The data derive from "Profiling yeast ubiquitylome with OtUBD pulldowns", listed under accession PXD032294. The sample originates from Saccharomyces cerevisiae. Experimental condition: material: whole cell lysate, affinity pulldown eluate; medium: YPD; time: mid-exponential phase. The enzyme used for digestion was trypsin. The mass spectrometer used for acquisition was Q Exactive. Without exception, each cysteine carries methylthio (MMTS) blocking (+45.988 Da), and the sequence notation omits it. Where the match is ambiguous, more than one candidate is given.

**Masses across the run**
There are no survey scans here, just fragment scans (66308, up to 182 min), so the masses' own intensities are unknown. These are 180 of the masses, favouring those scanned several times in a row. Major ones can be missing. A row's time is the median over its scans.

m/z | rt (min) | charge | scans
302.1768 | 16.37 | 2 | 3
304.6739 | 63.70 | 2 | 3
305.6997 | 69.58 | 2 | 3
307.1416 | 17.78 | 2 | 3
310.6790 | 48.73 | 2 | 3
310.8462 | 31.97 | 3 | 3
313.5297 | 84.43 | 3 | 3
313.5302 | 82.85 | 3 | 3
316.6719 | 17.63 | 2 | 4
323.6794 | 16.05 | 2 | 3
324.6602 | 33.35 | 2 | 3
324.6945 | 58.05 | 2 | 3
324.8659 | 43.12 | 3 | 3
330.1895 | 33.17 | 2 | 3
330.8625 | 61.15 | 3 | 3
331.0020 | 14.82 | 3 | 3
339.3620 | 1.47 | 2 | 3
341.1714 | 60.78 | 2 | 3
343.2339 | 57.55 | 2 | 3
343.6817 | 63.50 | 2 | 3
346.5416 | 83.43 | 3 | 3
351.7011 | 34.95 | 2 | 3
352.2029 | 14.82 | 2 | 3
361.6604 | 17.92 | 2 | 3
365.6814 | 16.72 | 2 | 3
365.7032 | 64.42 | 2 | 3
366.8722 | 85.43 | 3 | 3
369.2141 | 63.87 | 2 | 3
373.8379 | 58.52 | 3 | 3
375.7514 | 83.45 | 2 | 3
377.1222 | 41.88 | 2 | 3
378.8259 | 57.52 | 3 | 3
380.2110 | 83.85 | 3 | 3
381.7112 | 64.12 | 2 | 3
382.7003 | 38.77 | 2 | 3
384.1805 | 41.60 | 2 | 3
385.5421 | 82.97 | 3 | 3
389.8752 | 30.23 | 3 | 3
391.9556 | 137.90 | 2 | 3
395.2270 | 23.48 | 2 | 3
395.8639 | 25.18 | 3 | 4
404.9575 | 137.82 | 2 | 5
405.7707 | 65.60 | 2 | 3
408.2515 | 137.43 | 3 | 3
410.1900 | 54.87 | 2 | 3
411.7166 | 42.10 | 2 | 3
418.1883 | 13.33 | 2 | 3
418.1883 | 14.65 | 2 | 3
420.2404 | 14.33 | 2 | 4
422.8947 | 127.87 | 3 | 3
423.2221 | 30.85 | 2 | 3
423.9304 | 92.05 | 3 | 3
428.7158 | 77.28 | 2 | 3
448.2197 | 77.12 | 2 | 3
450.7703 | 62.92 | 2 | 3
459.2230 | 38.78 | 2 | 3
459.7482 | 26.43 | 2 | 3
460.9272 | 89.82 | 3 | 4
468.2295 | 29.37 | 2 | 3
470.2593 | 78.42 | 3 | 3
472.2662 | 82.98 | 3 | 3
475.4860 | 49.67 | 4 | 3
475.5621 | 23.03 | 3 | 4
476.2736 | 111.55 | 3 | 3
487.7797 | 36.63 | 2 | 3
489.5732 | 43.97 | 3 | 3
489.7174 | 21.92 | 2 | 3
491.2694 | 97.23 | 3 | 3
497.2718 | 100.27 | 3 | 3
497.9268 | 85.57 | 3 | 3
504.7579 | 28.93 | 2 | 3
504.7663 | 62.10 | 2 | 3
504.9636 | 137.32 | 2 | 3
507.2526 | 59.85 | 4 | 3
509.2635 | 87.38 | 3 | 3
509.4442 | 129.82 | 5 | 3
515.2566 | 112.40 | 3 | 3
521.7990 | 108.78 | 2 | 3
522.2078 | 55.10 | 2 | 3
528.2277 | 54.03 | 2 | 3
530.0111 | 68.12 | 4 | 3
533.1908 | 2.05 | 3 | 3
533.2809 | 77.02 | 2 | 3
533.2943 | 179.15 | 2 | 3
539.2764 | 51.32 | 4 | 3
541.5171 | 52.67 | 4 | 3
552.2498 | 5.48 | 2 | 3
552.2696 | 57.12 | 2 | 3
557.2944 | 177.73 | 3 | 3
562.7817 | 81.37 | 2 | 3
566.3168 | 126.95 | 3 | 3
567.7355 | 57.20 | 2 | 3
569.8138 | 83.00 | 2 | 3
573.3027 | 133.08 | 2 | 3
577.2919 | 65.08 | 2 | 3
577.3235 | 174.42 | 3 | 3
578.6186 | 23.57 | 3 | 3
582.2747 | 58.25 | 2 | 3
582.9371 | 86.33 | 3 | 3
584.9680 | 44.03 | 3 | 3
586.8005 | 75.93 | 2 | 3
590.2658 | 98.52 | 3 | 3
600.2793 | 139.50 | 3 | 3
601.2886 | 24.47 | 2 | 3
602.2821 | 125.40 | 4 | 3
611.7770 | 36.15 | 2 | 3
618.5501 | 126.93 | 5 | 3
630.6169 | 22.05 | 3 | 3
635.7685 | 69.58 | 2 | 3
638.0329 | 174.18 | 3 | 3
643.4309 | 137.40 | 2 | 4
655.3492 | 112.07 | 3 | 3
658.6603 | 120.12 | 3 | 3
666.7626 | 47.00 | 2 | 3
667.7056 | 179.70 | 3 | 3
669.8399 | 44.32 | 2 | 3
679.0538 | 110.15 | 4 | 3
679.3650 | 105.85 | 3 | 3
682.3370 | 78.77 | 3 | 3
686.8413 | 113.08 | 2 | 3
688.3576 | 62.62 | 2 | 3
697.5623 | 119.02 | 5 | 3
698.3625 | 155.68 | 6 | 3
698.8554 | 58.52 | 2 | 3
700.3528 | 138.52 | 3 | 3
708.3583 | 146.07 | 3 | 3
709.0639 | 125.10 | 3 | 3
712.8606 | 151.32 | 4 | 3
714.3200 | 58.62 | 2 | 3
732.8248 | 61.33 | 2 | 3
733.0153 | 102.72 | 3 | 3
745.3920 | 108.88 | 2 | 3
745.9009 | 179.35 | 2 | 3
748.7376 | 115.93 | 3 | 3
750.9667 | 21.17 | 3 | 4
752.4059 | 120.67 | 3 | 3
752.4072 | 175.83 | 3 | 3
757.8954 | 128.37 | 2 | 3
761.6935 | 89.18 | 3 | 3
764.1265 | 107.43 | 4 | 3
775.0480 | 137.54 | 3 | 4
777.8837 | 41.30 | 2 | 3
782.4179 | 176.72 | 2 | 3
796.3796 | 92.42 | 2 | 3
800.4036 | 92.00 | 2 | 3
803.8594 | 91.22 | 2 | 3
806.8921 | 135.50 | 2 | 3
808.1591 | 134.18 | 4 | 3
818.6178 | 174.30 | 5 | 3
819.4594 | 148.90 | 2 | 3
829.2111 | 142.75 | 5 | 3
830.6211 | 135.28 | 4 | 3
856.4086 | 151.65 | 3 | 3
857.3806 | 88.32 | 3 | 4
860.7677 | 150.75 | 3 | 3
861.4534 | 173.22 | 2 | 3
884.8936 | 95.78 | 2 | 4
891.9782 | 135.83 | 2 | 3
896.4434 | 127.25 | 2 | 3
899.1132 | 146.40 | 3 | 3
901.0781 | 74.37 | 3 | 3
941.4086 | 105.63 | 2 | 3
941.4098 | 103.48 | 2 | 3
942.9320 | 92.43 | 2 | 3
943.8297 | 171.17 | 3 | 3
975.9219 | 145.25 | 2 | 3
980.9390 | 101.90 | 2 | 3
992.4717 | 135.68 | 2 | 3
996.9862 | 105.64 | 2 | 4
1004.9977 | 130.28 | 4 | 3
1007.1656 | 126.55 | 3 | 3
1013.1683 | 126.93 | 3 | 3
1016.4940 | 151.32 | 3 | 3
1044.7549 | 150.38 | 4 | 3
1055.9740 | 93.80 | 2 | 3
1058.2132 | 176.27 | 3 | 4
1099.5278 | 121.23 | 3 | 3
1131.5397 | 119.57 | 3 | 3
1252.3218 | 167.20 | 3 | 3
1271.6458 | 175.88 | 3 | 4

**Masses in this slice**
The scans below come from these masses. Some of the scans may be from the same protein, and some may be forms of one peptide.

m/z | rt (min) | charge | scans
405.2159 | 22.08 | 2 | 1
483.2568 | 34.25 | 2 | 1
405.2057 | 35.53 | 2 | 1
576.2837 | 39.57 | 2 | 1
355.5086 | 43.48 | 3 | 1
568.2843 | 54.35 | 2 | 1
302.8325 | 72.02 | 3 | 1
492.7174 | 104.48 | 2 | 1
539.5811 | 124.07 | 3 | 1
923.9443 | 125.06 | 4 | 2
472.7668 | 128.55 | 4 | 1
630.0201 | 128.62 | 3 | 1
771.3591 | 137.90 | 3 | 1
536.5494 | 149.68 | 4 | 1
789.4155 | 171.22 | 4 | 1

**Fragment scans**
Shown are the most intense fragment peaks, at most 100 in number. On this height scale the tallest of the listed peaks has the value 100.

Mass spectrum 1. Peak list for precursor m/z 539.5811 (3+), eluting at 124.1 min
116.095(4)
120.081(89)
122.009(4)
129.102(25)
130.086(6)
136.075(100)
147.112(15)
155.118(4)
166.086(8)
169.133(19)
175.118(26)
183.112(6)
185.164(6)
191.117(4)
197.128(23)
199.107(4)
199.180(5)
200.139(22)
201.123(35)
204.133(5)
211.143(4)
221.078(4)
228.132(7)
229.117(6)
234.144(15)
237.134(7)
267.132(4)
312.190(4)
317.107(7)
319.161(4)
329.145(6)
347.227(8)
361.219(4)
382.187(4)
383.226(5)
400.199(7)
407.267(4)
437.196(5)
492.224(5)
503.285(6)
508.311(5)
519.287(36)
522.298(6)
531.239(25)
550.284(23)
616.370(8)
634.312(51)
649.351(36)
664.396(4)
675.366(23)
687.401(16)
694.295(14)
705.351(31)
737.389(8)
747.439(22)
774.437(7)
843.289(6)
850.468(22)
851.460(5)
What each peak is: 147.112 is y1 +K, 234.144 is y2 +S, 347.227 is y3 +L, 675.366 is y6 +DNV, 774.437 is y7 +V, 237.134 is b2 +HV, 400.199 is b3 +Y, 531.239 is b4 +M, 694.295 is b5 +Y, 843.289 is b6 +C, 129.102 is y1-H2O, 130.086 is y1-NH3, 382.187 is b3-H2O, 329.145 is int. VDN, 136.075 is immonium Y
Potential peptides:
1) HVYMYCVDNVLSK | 0.99
From: UDP-N-acetylglucosamine pyrophosphorylase (QRI1, P43123)

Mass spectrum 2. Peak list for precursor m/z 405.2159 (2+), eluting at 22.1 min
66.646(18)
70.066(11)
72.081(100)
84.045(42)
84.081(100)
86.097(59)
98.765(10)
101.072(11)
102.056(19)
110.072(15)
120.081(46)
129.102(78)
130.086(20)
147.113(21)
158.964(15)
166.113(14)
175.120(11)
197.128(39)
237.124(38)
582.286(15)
What each peak is: none
Potential peptides: none found

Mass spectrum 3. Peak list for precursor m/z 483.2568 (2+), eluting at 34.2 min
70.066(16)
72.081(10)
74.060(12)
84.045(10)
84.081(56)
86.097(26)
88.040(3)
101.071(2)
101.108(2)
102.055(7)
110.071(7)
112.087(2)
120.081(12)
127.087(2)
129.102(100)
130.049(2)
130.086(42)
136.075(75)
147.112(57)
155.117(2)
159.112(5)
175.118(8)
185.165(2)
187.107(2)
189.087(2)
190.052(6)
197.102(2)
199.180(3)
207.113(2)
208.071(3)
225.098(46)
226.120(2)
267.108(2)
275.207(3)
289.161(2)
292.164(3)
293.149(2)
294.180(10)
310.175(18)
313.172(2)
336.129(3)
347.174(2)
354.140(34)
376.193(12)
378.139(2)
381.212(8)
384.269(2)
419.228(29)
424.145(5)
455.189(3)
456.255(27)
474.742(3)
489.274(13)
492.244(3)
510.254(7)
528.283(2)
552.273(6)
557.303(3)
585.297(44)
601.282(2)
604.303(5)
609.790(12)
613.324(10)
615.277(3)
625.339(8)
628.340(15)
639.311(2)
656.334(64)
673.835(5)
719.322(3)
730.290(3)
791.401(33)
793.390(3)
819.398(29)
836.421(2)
What each peak is: 147.112 is y1 +K, 310.175 is y2 +Y, 381.212 is y3 +A, 510.254 is y4 +E, 456.255 is b4, 585.297 is b5 +E, 293.149 is b5 2+, 656.334 is b6 +A, 819.398 is b7 +Y, 129.102 is y1-H2O, 130.086 is y1-NH3, 292.164 is y2-H2O, 492.244 is y4-H2O, 639.311 is b6-NH3, 557.303 is a5, 628.340 is a6, 791.401 is a7, 474.742 is parent-NH3 2+, 84.045 is immonium E-H2O, 84.081 is immonium K-NH3, 86.097 is immonium L/I, 88.040 is immonium D, 101.108 is immonium K, 102.055 is immonium E, 112.087 is immonium R-NH3, 136.075 is immonium Y
Potential peptides:
1) RLADEAYK | 0.95
From: Endonuclease NBR9 (NBR9, Q08954)

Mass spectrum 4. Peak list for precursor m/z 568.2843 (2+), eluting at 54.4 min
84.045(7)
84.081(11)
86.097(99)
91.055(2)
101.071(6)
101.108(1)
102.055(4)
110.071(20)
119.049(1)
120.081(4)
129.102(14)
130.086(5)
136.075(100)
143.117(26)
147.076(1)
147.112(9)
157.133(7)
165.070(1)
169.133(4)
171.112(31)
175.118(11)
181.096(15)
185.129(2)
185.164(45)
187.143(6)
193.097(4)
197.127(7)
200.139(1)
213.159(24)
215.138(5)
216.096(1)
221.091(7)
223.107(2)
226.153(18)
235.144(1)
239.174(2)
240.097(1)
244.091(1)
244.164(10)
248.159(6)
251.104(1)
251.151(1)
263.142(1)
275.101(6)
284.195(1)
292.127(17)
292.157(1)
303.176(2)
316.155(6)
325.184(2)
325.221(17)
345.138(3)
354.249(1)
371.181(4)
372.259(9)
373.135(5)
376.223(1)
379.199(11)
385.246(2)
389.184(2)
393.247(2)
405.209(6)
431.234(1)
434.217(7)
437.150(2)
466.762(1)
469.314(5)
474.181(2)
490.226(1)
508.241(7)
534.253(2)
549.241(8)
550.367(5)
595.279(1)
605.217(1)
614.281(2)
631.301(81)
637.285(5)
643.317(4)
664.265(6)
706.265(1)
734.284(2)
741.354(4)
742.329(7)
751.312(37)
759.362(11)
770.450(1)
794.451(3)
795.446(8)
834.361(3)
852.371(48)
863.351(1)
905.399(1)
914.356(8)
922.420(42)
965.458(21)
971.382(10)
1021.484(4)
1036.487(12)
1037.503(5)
What each peak is: 147.112 is y1 +K, 248.159 is y2 +T, 379.199 is y3 +M, 508.241 is y4 +E, 637.285 is y5 +E, 852.371 is y7 +TN, 965.458 is y8 +I, 1036.487 is y9 +A, 171.112 is b2 +VA, 284.195 is b3 +I, 385.246 is b4 +T, 129.102 is y1-H2O, 130.086 is y1-NH3, 490.226 is y4-H2O, 834.361 is y7-H2O, 143.117 is a2, 345.138 is int. TNE, 373.135 is int. NEE, 474.181 is int. TNEE, 84.045 is immonium E-H2O, 84.081 is immonium K-NH3, 86.097 is immonium L/I, 101.108 is immonium K, 102.055 is immonium E
Potential peptides:
1) VAITNEEMTK | 0.99
From: Protein SDS24 (SDS24, P38314)

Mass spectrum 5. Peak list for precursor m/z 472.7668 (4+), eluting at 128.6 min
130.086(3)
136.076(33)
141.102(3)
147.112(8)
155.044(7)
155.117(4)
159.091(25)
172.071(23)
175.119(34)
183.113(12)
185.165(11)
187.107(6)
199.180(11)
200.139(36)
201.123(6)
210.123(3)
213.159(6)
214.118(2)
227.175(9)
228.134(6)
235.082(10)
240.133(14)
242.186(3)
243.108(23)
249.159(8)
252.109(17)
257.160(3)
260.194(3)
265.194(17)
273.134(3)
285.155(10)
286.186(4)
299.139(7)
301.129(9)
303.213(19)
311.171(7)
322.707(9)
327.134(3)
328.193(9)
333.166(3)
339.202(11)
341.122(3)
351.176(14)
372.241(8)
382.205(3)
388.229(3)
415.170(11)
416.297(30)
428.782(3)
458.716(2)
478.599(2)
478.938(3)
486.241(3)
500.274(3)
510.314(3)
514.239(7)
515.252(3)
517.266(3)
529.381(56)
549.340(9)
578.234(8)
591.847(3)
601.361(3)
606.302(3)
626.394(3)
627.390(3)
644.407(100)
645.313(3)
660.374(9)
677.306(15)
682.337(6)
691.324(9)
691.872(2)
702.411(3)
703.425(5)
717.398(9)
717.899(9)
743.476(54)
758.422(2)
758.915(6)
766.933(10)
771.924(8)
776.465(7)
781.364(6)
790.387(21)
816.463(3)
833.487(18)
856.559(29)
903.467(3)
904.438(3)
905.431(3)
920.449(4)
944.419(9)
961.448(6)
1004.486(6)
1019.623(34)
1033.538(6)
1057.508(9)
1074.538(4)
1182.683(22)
What each peak is: 175.119 is y1 +R, 303.213 is y2 +K, 416.297 is y3 +L, 529.381 is y4 +L, 265.194 is y4 2+, 644.407 is y5 +D, 322.707 is y5 2+, 743.476 is y6 +V, 372.241 is y6 2+, 856.559 is y7 +L, 428.782 is y7 2+, 1019.623 is y8 +Y, 510.314 is y8 2+, 1182.683 is y9 +Y, 591.847 is y9 2+, 660.374 is y10 2+ +H, 717.398 is y11 2+ +N, 478.599 is y11 3+, 766.933 is y12 2+ +V, 243.108 is b3 +AGN, 286.186 is y2-NH3, 200.139 is y3-NH3 2+, 626.394 is y5-H2O, 758.422 is y12-NH3 2+, 172.071 is int. GN, 185.165 is int. IV-CO, 199.180 is int. LL-CO, 213.159 is int. IV, 214.118 is int. VN, 227.175 is int. LL, 228.134 is int. NI, 242.186 is int. LK, 252.109 is int. NH, 273.134 is int. HY-CO, 285.155 is int. GNI, 299.139 is int. YY-CO, 301.129 is int. HY, 327.134 is int. YY, 351.176 is int. VNH, 415.170 is int. NHY, 514.239 is int. VNHY, 578.234 is int. NHYY, 136.076 is immonium Y, 478.938 is y11 3+ iso1, 717.899 is y11 2+ iso1
Potential peptides:
1) AGNIVNHYYLVDLLKR | 0.99
From: UDP-N-acetylglucosamine pyrophosphorylase (QRI1, P43123)

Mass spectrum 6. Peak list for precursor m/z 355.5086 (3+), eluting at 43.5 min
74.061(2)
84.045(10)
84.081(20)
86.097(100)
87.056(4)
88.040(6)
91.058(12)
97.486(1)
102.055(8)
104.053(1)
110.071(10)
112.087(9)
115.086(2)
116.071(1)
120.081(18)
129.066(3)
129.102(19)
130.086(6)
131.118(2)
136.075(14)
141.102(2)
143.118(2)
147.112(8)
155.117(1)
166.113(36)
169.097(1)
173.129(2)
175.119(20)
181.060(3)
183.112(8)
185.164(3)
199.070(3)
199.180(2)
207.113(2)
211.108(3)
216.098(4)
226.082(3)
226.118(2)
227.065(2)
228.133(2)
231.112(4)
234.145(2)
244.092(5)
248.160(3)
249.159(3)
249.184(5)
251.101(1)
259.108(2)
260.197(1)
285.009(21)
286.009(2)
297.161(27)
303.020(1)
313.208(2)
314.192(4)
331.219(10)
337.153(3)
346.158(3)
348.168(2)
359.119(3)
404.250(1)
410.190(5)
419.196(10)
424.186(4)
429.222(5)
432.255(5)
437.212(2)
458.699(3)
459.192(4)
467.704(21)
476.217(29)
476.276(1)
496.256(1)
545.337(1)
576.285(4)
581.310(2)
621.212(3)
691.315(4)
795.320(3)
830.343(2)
What each peak is: 175.119 is y1 +R, 331.219 is y2 +R, 166.113 is y2 2+, 297.161 is y4 2+ +FD, 419.196 is y6 2+ +ED, 476.217 is y7 2+ +N, 228.133 is b2 +LN, 313.208 is y2-H2O, 314.192 is y2-NH3, 429.222 is y3-NH3, 576.285 is y4-NH3, 691.315 is y5-NH3, 346.158 is y5-NH3 2+, 410.190 is y6-H2O 2+, 467.704 is y7-NH3 2+, 211.108 is b2-NH3, 216.098 is int. NE-CO, 226.082 is int. NE-H2O, 244.092 is int. NE, 359.119 is int. NED, 84.045 is immonium E-H2O, 86.097 is immonium L/I, 87.056 is immonium N, 88.040 is immonium D, 102.055 is immonium E, 112.087 is immonium R-NH3, 120.081 is immonium F
Potential peptides:
1) LNEDFDRR | 0.99
From: UDP-N-acetylglucosamine pyrophosphorylase (QRI1, P43123)

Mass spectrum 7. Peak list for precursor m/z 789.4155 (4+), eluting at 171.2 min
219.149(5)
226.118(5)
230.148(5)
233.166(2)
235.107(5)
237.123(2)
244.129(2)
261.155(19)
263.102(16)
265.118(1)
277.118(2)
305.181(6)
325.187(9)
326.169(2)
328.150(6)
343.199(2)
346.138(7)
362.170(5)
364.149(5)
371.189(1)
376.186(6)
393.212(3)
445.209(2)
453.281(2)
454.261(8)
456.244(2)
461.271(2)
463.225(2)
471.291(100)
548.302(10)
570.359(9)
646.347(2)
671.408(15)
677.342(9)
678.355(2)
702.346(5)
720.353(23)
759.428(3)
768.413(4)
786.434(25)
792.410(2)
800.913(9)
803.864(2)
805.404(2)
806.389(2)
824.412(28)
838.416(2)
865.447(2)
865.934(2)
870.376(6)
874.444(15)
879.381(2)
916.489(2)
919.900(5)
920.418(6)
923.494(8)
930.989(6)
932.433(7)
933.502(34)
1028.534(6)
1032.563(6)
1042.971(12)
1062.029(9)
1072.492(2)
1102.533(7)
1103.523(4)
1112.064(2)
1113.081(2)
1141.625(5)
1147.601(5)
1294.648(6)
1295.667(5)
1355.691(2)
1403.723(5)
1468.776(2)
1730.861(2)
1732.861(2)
What each peak is: 261.155 is y2 +NK, 471.291 is y4 +PL, 570.359 is y5 +V, 671.408 is y6 +T, 786.434 is y7 +D, 933.502 is y8 +F, 1032.563 is y9 +V, 1147.601 is y10 +D, 265.118 is b2 +YT, 393.212 is b3 +K, 720.353 is b6 +PTE, 932.433 is b8 +PN(+0.98), 1102.533 is b10 +GI, 800.913 is b14 2+, 874.444 is b15 2+ +F, 930.989 is b16 2+ +I, 1062.029 is b18 2+ +FD, 244.129 is y2-NH3, 453.281 is y4-H2O, 454.261 is y4-NH3, 376.186 is b3-NH3, 702.346 is b6-H2O, 1730.861 is b15-NH3, 865.447 is b15-H2O 2+, 865.934 is b15-NH3 2+, 237.123 is a2, 230.148 is int. TK, 235.107 is int. FD-CO, 263.102 is int. FD, 325.187 is int. PLN, 328.150 is int. PTE, 346.138 is int. FDT-H2O, 362.170 is int. FDV, 364.149 is int. FDT, 371.189 is int. LEQ, 456.244 is int. KPTE
Potential peptides:
1) YTKPTEPN(+0.98)GIKLEQFIFDVFDTVPLNK | 0.98
From: UDP-N-acetylglucosamine pyrophosphorylase (QRI1, P43123)

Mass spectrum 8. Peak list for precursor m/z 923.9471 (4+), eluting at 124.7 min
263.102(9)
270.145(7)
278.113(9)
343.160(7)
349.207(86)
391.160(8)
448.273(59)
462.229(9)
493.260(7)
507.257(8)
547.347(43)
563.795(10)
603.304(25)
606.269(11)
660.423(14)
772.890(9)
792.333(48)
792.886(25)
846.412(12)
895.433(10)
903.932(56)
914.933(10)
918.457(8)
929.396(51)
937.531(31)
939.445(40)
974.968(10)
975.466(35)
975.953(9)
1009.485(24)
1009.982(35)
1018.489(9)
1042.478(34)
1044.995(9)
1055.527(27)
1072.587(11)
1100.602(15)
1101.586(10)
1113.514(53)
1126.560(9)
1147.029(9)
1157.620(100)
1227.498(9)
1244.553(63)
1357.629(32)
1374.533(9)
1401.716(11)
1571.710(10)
What each peak is: 349.207 is y3 +TTK, 448.273 is y4 +V, 547.347 is y5 +V, 660.423 is y6 +I, 937.531 is y8 +NY, 1100.602 is y9 +Y, 1157.620 is y10 +G, 507.257 is b8 2+, 563.795 is b9 2+ +I, 846.412 is b14 2+, 903.932 is b15 2+ +D, 939.445 is b16 2+ +A, 974.968 is b17 2+ +A, 1018.489 is b18 2+ +S, 1147.029 is b21 2+ +AAD, 772.890 is b13-H2O 2+, 895.433 is b15-NH3 2+, 1009.485 is b18-H2O 2+, 1009.982 is b18-NH3 2+, 1044.995 is b19-H2O 2+, 278.113 is int. YN
Potential peptides:
1) LEGWRPHHIYSSVEDAASAADN(+0.98)QGYNYIVVTTK | 0.45
2) LEGWRPHHIYSSVEDAASAADNQGYNYIVVTTK picked at isotope +1 | 0.35
3) LEGWRPHHIYSSVEDAASAADNQ(+0.98)GYNYIVVTTK | 0.10
Either deamidation, or the instrument picked a heavier isotope.
From: Uncharacterized protein YDL144C (YDL144C, Q07589)

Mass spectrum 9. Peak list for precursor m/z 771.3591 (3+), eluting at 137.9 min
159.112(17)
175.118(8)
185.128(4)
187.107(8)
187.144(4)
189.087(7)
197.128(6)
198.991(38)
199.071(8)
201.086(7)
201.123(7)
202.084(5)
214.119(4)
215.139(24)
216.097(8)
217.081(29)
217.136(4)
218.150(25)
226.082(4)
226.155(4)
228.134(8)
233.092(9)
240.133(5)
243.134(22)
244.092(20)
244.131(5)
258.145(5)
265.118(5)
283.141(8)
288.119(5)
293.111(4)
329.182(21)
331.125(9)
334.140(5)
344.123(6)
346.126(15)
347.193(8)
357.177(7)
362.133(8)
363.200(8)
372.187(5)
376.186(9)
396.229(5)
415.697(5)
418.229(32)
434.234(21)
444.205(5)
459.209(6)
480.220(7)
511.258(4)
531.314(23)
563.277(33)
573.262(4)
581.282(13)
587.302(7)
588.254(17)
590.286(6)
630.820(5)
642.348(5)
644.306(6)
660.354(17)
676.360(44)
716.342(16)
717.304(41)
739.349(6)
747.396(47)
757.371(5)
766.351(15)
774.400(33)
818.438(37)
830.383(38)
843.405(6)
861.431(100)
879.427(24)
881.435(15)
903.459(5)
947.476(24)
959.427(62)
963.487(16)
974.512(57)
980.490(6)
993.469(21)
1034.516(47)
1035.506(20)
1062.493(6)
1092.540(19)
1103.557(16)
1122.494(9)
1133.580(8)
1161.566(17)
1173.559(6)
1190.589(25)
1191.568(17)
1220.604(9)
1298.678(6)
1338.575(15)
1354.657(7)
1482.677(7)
What each peak is: 218.150 is y2 +AK, 347.193 is y3 +E, 418.229 is y4 +A, 531.314 is y5 +L, 660.354 is y6 +E, 774.400 is y7 +N, 861.431 is y8 +S, 974.512 is y9 +I, 1103.557 is y10 +E, 1190.589 is y11 +S, 1482.677 is y13 +EY, 244.092 is b2 +NE, 372.187 is b3 +K, 717.304 is b6 +PCV, 830.383 is b7 +I, 415.697 is b7 2+, 959.427 is b8 +E, 480.220 is b8 2+, 1122.494 is b9 +Y, 1338.575 is b11 +SE, 201.123 is y2-NH3, 329.182 is y3-H2O, 642.348 is y6-H2O, 757.371 is y7-NH3, 1173.559 is y11-NH3, 226.082 is b2-H2O, 216.097 is a2, 185.128 is int. LA, 189.087 is int. SE-CO, 199.071 is int. SE-H2O, 201.086 is int. AE, 202.084 is int. SN, 215.139 is int. IE-CO, 217.081 is int. SE, 226.155 is int. KP, 240.133 is int. EK-H2O, 243.134 is int. IE, 258.145 is int. EK, 265.118 is int. EY-CO, 293.111 is int. EY, 331.125 is int. SNE, 346.126 is int. PCV, 357.177 is int. NEL, 444.205 is int. EISN, 459.209 is int. PCVI, 588.254 is int. PCVIE
Potential peptides:
1) NEKPCVIEYSEISNELAEAK | 0.90
From: UDP-N-acetylglucosamine pyrophosphorylase (QRI1, P43123)

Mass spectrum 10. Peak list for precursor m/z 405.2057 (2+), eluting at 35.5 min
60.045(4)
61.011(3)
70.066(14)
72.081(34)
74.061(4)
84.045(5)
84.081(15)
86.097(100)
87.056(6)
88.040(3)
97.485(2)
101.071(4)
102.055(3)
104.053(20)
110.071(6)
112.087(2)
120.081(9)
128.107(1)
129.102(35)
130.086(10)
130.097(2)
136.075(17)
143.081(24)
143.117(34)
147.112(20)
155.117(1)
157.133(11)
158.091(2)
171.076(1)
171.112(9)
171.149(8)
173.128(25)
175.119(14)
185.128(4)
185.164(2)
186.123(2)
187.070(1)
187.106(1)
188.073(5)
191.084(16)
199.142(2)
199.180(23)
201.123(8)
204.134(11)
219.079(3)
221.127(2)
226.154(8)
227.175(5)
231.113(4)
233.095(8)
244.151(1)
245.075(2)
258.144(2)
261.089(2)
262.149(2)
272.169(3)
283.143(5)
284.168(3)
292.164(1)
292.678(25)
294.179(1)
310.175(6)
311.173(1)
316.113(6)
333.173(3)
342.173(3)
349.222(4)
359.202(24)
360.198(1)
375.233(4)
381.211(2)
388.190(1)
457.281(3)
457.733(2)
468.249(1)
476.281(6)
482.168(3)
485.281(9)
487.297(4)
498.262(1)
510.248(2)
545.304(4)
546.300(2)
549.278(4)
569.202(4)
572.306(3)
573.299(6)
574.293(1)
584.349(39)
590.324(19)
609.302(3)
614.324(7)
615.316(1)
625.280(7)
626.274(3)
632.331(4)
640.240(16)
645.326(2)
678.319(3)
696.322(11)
Relative to scan 3, the neutral mass is about 156.10 Da lighter. Recurring here: that scan's y1, y2 and y3.
What each peak is: 147.112 is y1 +K, 310.175 is y2 +Y, 381.211 is y3 +A, 625.280 is y5 +DE, 696.322 is y6 +A, 185.128 is b2 +LA, 129.102 is y1-H2O, 130.086 is y1-NH3, 292.164 is y2-H2O, 157.133 is a2, 316.113 is int. ADE, 84.045 is immonium E-H2O, 84.081 is immonium K-NH3, 86.097 is immonium L/I, 88.040 is immonium D, 102.055 is immonium E, 136.075 is immonium Y
Potential peptides:
1) LADEAYK | 0.99
From: Endonuclease NBR9 (NBR9, Q08954)

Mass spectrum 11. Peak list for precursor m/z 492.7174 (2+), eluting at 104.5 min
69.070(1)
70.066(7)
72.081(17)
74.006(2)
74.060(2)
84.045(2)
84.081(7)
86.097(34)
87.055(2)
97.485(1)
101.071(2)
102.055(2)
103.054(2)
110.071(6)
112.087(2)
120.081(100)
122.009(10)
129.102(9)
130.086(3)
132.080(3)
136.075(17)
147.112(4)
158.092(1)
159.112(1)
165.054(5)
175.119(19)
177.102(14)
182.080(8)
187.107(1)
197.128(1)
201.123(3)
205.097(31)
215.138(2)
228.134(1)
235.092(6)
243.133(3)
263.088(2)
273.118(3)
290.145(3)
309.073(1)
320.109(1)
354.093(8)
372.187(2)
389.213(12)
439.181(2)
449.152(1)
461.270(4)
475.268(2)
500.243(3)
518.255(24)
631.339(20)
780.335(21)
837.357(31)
What each peak is: 175.119 is y1 +R, 290.145 is y2 +D, 389.213 is y3 +V, 518.255 is y4 +E, 631.339 is y5 +L, 780.335 is y6 +C, 837.357 is y7 +G, 205.097 is b2 +FG, 354.093 is b3 +C, 158.092 is y1-NH3, 273.118 is y2-NH3, 372.187 is y3-NH3, 500.243 is y4-H2O, 177.102 is a2, 215.138 is int. LE-CO, 235.092 is int. CL-CO, 243.133 is int. LE, 263.088 is int. CL, 320.109 is int. GCL, 449.152 is int. GCLE, 72.081 is immonium V, 84.045 is immonium E-H2O, 86.097 is immonium L/I, 102.055 is immonium E, 112.087 is immonium R-NH3, 120.081 is immonium F
Potential peptides:
1) FGCLEVDR | 0.99
From: UDP-N-acetylglucosamine pyrophosphorylase (QRI1, P43123)

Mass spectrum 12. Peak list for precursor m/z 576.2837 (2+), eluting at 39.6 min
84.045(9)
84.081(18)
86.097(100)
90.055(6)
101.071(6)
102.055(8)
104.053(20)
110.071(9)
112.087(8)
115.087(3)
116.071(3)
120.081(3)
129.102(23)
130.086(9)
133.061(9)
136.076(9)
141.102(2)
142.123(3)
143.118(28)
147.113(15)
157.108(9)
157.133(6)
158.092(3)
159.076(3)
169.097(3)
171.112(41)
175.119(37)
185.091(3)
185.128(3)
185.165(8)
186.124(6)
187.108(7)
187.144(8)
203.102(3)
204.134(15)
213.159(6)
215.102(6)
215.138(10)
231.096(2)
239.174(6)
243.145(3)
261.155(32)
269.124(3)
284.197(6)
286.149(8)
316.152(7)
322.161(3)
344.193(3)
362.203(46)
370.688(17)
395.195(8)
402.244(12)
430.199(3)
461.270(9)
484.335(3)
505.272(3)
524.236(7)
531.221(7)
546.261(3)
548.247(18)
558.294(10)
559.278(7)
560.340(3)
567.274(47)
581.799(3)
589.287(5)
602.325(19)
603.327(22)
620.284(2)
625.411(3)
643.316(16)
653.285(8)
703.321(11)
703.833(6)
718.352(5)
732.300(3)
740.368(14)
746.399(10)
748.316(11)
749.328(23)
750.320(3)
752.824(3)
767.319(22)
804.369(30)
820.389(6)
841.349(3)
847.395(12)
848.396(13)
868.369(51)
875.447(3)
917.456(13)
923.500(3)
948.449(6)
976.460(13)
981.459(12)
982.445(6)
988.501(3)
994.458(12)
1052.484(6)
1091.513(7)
Against scan 4, this peptide measures about 16.00 Da heavier. The peaks in common include that scan's b2, b3 and y1. Moved by the same mass: that scan's y3 to 395.195, y4 to 524.236, y5 to 653.285, y7 to 868.369, y8 to 981.459.
What each peak is: 147.113 is y1 +K, 395.195 is y3 +M(+15.99)T, 524.236 is y4 +E, 653.285 is y5 +E, 767.319 is y6 +N, 868.369 is y7 +T, 981.459 is y8 +I, 1052.484 is y9 +A, 171.112 is b2 +VA, 284.197 is b3 +I, 129.102 is y1-H2O, 130.086 is y1-NH3, 703.321 is y6-CH4SO, 804.369 is y7-CH4SO, 917.456 is y8-CH4SO, 143.118 is a2, 567.274 is parent-H2O 2+, 84.045 is immonium E-H2O, 84.081 is immonium K-NH3, 86.097 is immonium L/I, 102.055 is immonium E, 104.053 is immonium M
Potential peptides:
1) VAITNEEM(+15.99)TK | 0.99
From: Protein SDS24 (SDS24, P38314)

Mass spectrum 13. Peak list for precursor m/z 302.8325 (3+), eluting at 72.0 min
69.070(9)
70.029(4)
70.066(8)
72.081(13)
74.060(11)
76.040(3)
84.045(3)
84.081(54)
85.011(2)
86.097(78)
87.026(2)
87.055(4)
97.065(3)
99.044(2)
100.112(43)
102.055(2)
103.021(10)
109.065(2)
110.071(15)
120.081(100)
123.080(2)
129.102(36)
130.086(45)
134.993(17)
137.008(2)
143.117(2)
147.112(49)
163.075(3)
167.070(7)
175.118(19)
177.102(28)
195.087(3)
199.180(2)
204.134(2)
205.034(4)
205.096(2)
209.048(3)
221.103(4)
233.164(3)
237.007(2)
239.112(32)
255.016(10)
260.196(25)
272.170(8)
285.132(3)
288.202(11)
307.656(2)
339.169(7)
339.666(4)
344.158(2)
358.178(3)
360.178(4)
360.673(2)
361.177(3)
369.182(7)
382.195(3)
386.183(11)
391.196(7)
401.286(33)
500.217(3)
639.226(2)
What each peak is: 147.112 is y1 +K, 74.060 is y1 2+, 260.196 is y2 +I, 204.134 is y3 2+ +F, 239.112 is b2 +TH, 386.183 is b3 +F, 500.217 is b4 +N, 129.102 is y1-H2O, 130.086 is y1-NH3, 221.103 is b2-H2O, 285.132 is int. HF, 84.081 is immonium K-NH3, 86.097 is immonium L/I, 87.055 is immonium N, 110.071 is immonium H, 120.081 is immonium F
Potential peptides:
1) THFNFIK | 0.98
From: Replication factor A protein 1 (RFA1, P22336)

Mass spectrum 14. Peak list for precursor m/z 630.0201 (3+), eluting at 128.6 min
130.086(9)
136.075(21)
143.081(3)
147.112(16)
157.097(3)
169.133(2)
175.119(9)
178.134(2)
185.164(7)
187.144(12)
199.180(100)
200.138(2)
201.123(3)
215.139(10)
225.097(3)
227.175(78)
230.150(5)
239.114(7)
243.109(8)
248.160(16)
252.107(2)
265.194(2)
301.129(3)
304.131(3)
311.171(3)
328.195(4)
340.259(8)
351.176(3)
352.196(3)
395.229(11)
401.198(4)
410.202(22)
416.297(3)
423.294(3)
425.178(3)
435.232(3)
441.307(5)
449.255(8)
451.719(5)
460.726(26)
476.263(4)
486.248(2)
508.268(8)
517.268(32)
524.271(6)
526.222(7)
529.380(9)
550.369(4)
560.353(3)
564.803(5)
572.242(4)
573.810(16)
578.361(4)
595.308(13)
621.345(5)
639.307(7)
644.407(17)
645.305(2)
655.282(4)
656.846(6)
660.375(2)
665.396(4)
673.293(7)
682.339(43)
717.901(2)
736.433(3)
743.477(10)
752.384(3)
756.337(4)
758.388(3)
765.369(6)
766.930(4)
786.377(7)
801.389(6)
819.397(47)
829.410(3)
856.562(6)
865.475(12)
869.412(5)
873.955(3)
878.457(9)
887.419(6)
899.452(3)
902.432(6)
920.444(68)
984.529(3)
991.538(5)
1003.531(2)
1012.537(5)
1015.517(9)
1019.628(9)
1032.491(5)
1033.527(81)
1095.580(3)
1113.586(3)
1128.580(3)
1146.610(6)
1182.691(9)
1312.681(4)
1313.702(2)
Same neutral mass as scan 5, in a different charge state and at about the same time. Shared peaks include scan 5's y4 2+, y5, y6, y7, y8, y9, y10 2+ and y12 2+.
What each peak is: 175.119 is y1 +R, 416.297 is y3 +LK, 529.380 is y4 +L, 265.194 is y4 2+, 644.407 is y5 +D, 743.477 is y6 +V, 856.562 is y7 +L, 1019.628 is y8 +Y, 1182.691 is y9 +Y, 660.375 is y10 2+ +H, 766.930 is y12 2+ +VN, 243.109 is b3 +AGN, 1032.491 is b9, 200.138 is y3-NH3 2+, 225.097 is b3-H2O, 136.075 is immonium Y
Potential peptides:
1) AGNIVNHYYLVDLLKR | 0.90
From: UDP-N-acetylglucosamine pyrophosphorylase (QRI1, P43123)

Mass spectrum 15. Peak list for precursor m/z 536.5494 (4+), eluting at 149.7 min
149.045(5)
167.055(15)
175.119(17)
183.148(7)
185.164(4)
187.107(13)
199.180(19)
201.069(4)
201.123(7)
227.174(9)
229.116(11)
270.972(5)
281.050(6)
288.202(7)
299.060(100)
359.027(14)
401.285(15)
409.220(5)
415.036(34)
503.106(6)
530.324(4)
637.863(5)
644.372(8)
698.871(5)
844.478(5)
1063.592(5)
What each peak is: 175.119 is y1 +R, 288.202 is y2 +I, 401.285 is y3 +I, 530.324 is y4 +E, 644.372 is y5 +N, 229.116 is b2 +DL, 1063.592 is b9, 201.123 is a2
Potential peptides:
1) DLLDKIEHVPLPENEIIR | 0.90
From: Large ribosomal subunit protein mL61 (MRP49, P32388)

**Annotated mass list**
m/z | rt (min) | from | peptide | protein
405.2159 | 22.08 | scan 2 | unknown | -
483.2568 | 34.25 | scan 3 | RLADEAYK | NBR9
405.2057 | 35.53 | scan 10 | LADEAYK | NBR9
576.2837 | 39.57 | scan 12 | VAITNEEM(+15.99)TK | SDS24
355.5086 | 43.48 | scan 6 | LNEDFDRR | QRI1
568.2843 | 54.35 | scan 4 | VAITNEEMTK | SDS24
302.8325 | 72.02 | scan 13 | THFNFIK | RFA1
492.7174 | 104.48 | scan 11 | FGCLEVDR | QRI1
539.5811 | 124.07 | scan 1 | HVYMYCVDNVLSK | QRI1
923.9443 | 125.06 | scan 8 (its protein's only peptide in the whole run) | LEGWRPHHIYSSVEDAASAADN(+0.98)QGYNYIVVTTK (uncertain) | YDL144C (rests on one peptide)
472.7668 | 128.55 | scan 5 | AGNIVNHYYLVDLLKR | QRI1
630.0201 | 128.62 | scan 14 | AGNIVNHYYLVDLLKR | QRI1
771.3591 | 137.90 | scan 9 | NEKPCVIEYSEISNELAEAK | QRI1
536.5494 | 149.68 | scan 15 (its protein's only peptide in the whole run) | DLLDKIEHVPLPENEIIR | MRP49 (rests on one peptide)
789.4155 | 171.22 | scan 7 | YTKPTEPN(+0.98)GIKLEQFIFDVFDTVPLNK | QRI1

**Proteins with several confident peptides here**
- Scans 1, 5, 6, 7, 9, 11 and 14: 6 peptides of UDP-N-acetylglucosamine pyrophosphorylase (QRI1, P43123). These scans cover residues 234-241, 245-257, 295-314, 324-339 and 367-401 of its 477 residues.
- Scans 3 and 10: 2 peptides of Endonuclease NBR9 (NBR9, Q08954). These scans cover residues 31-38 of its 240 residues.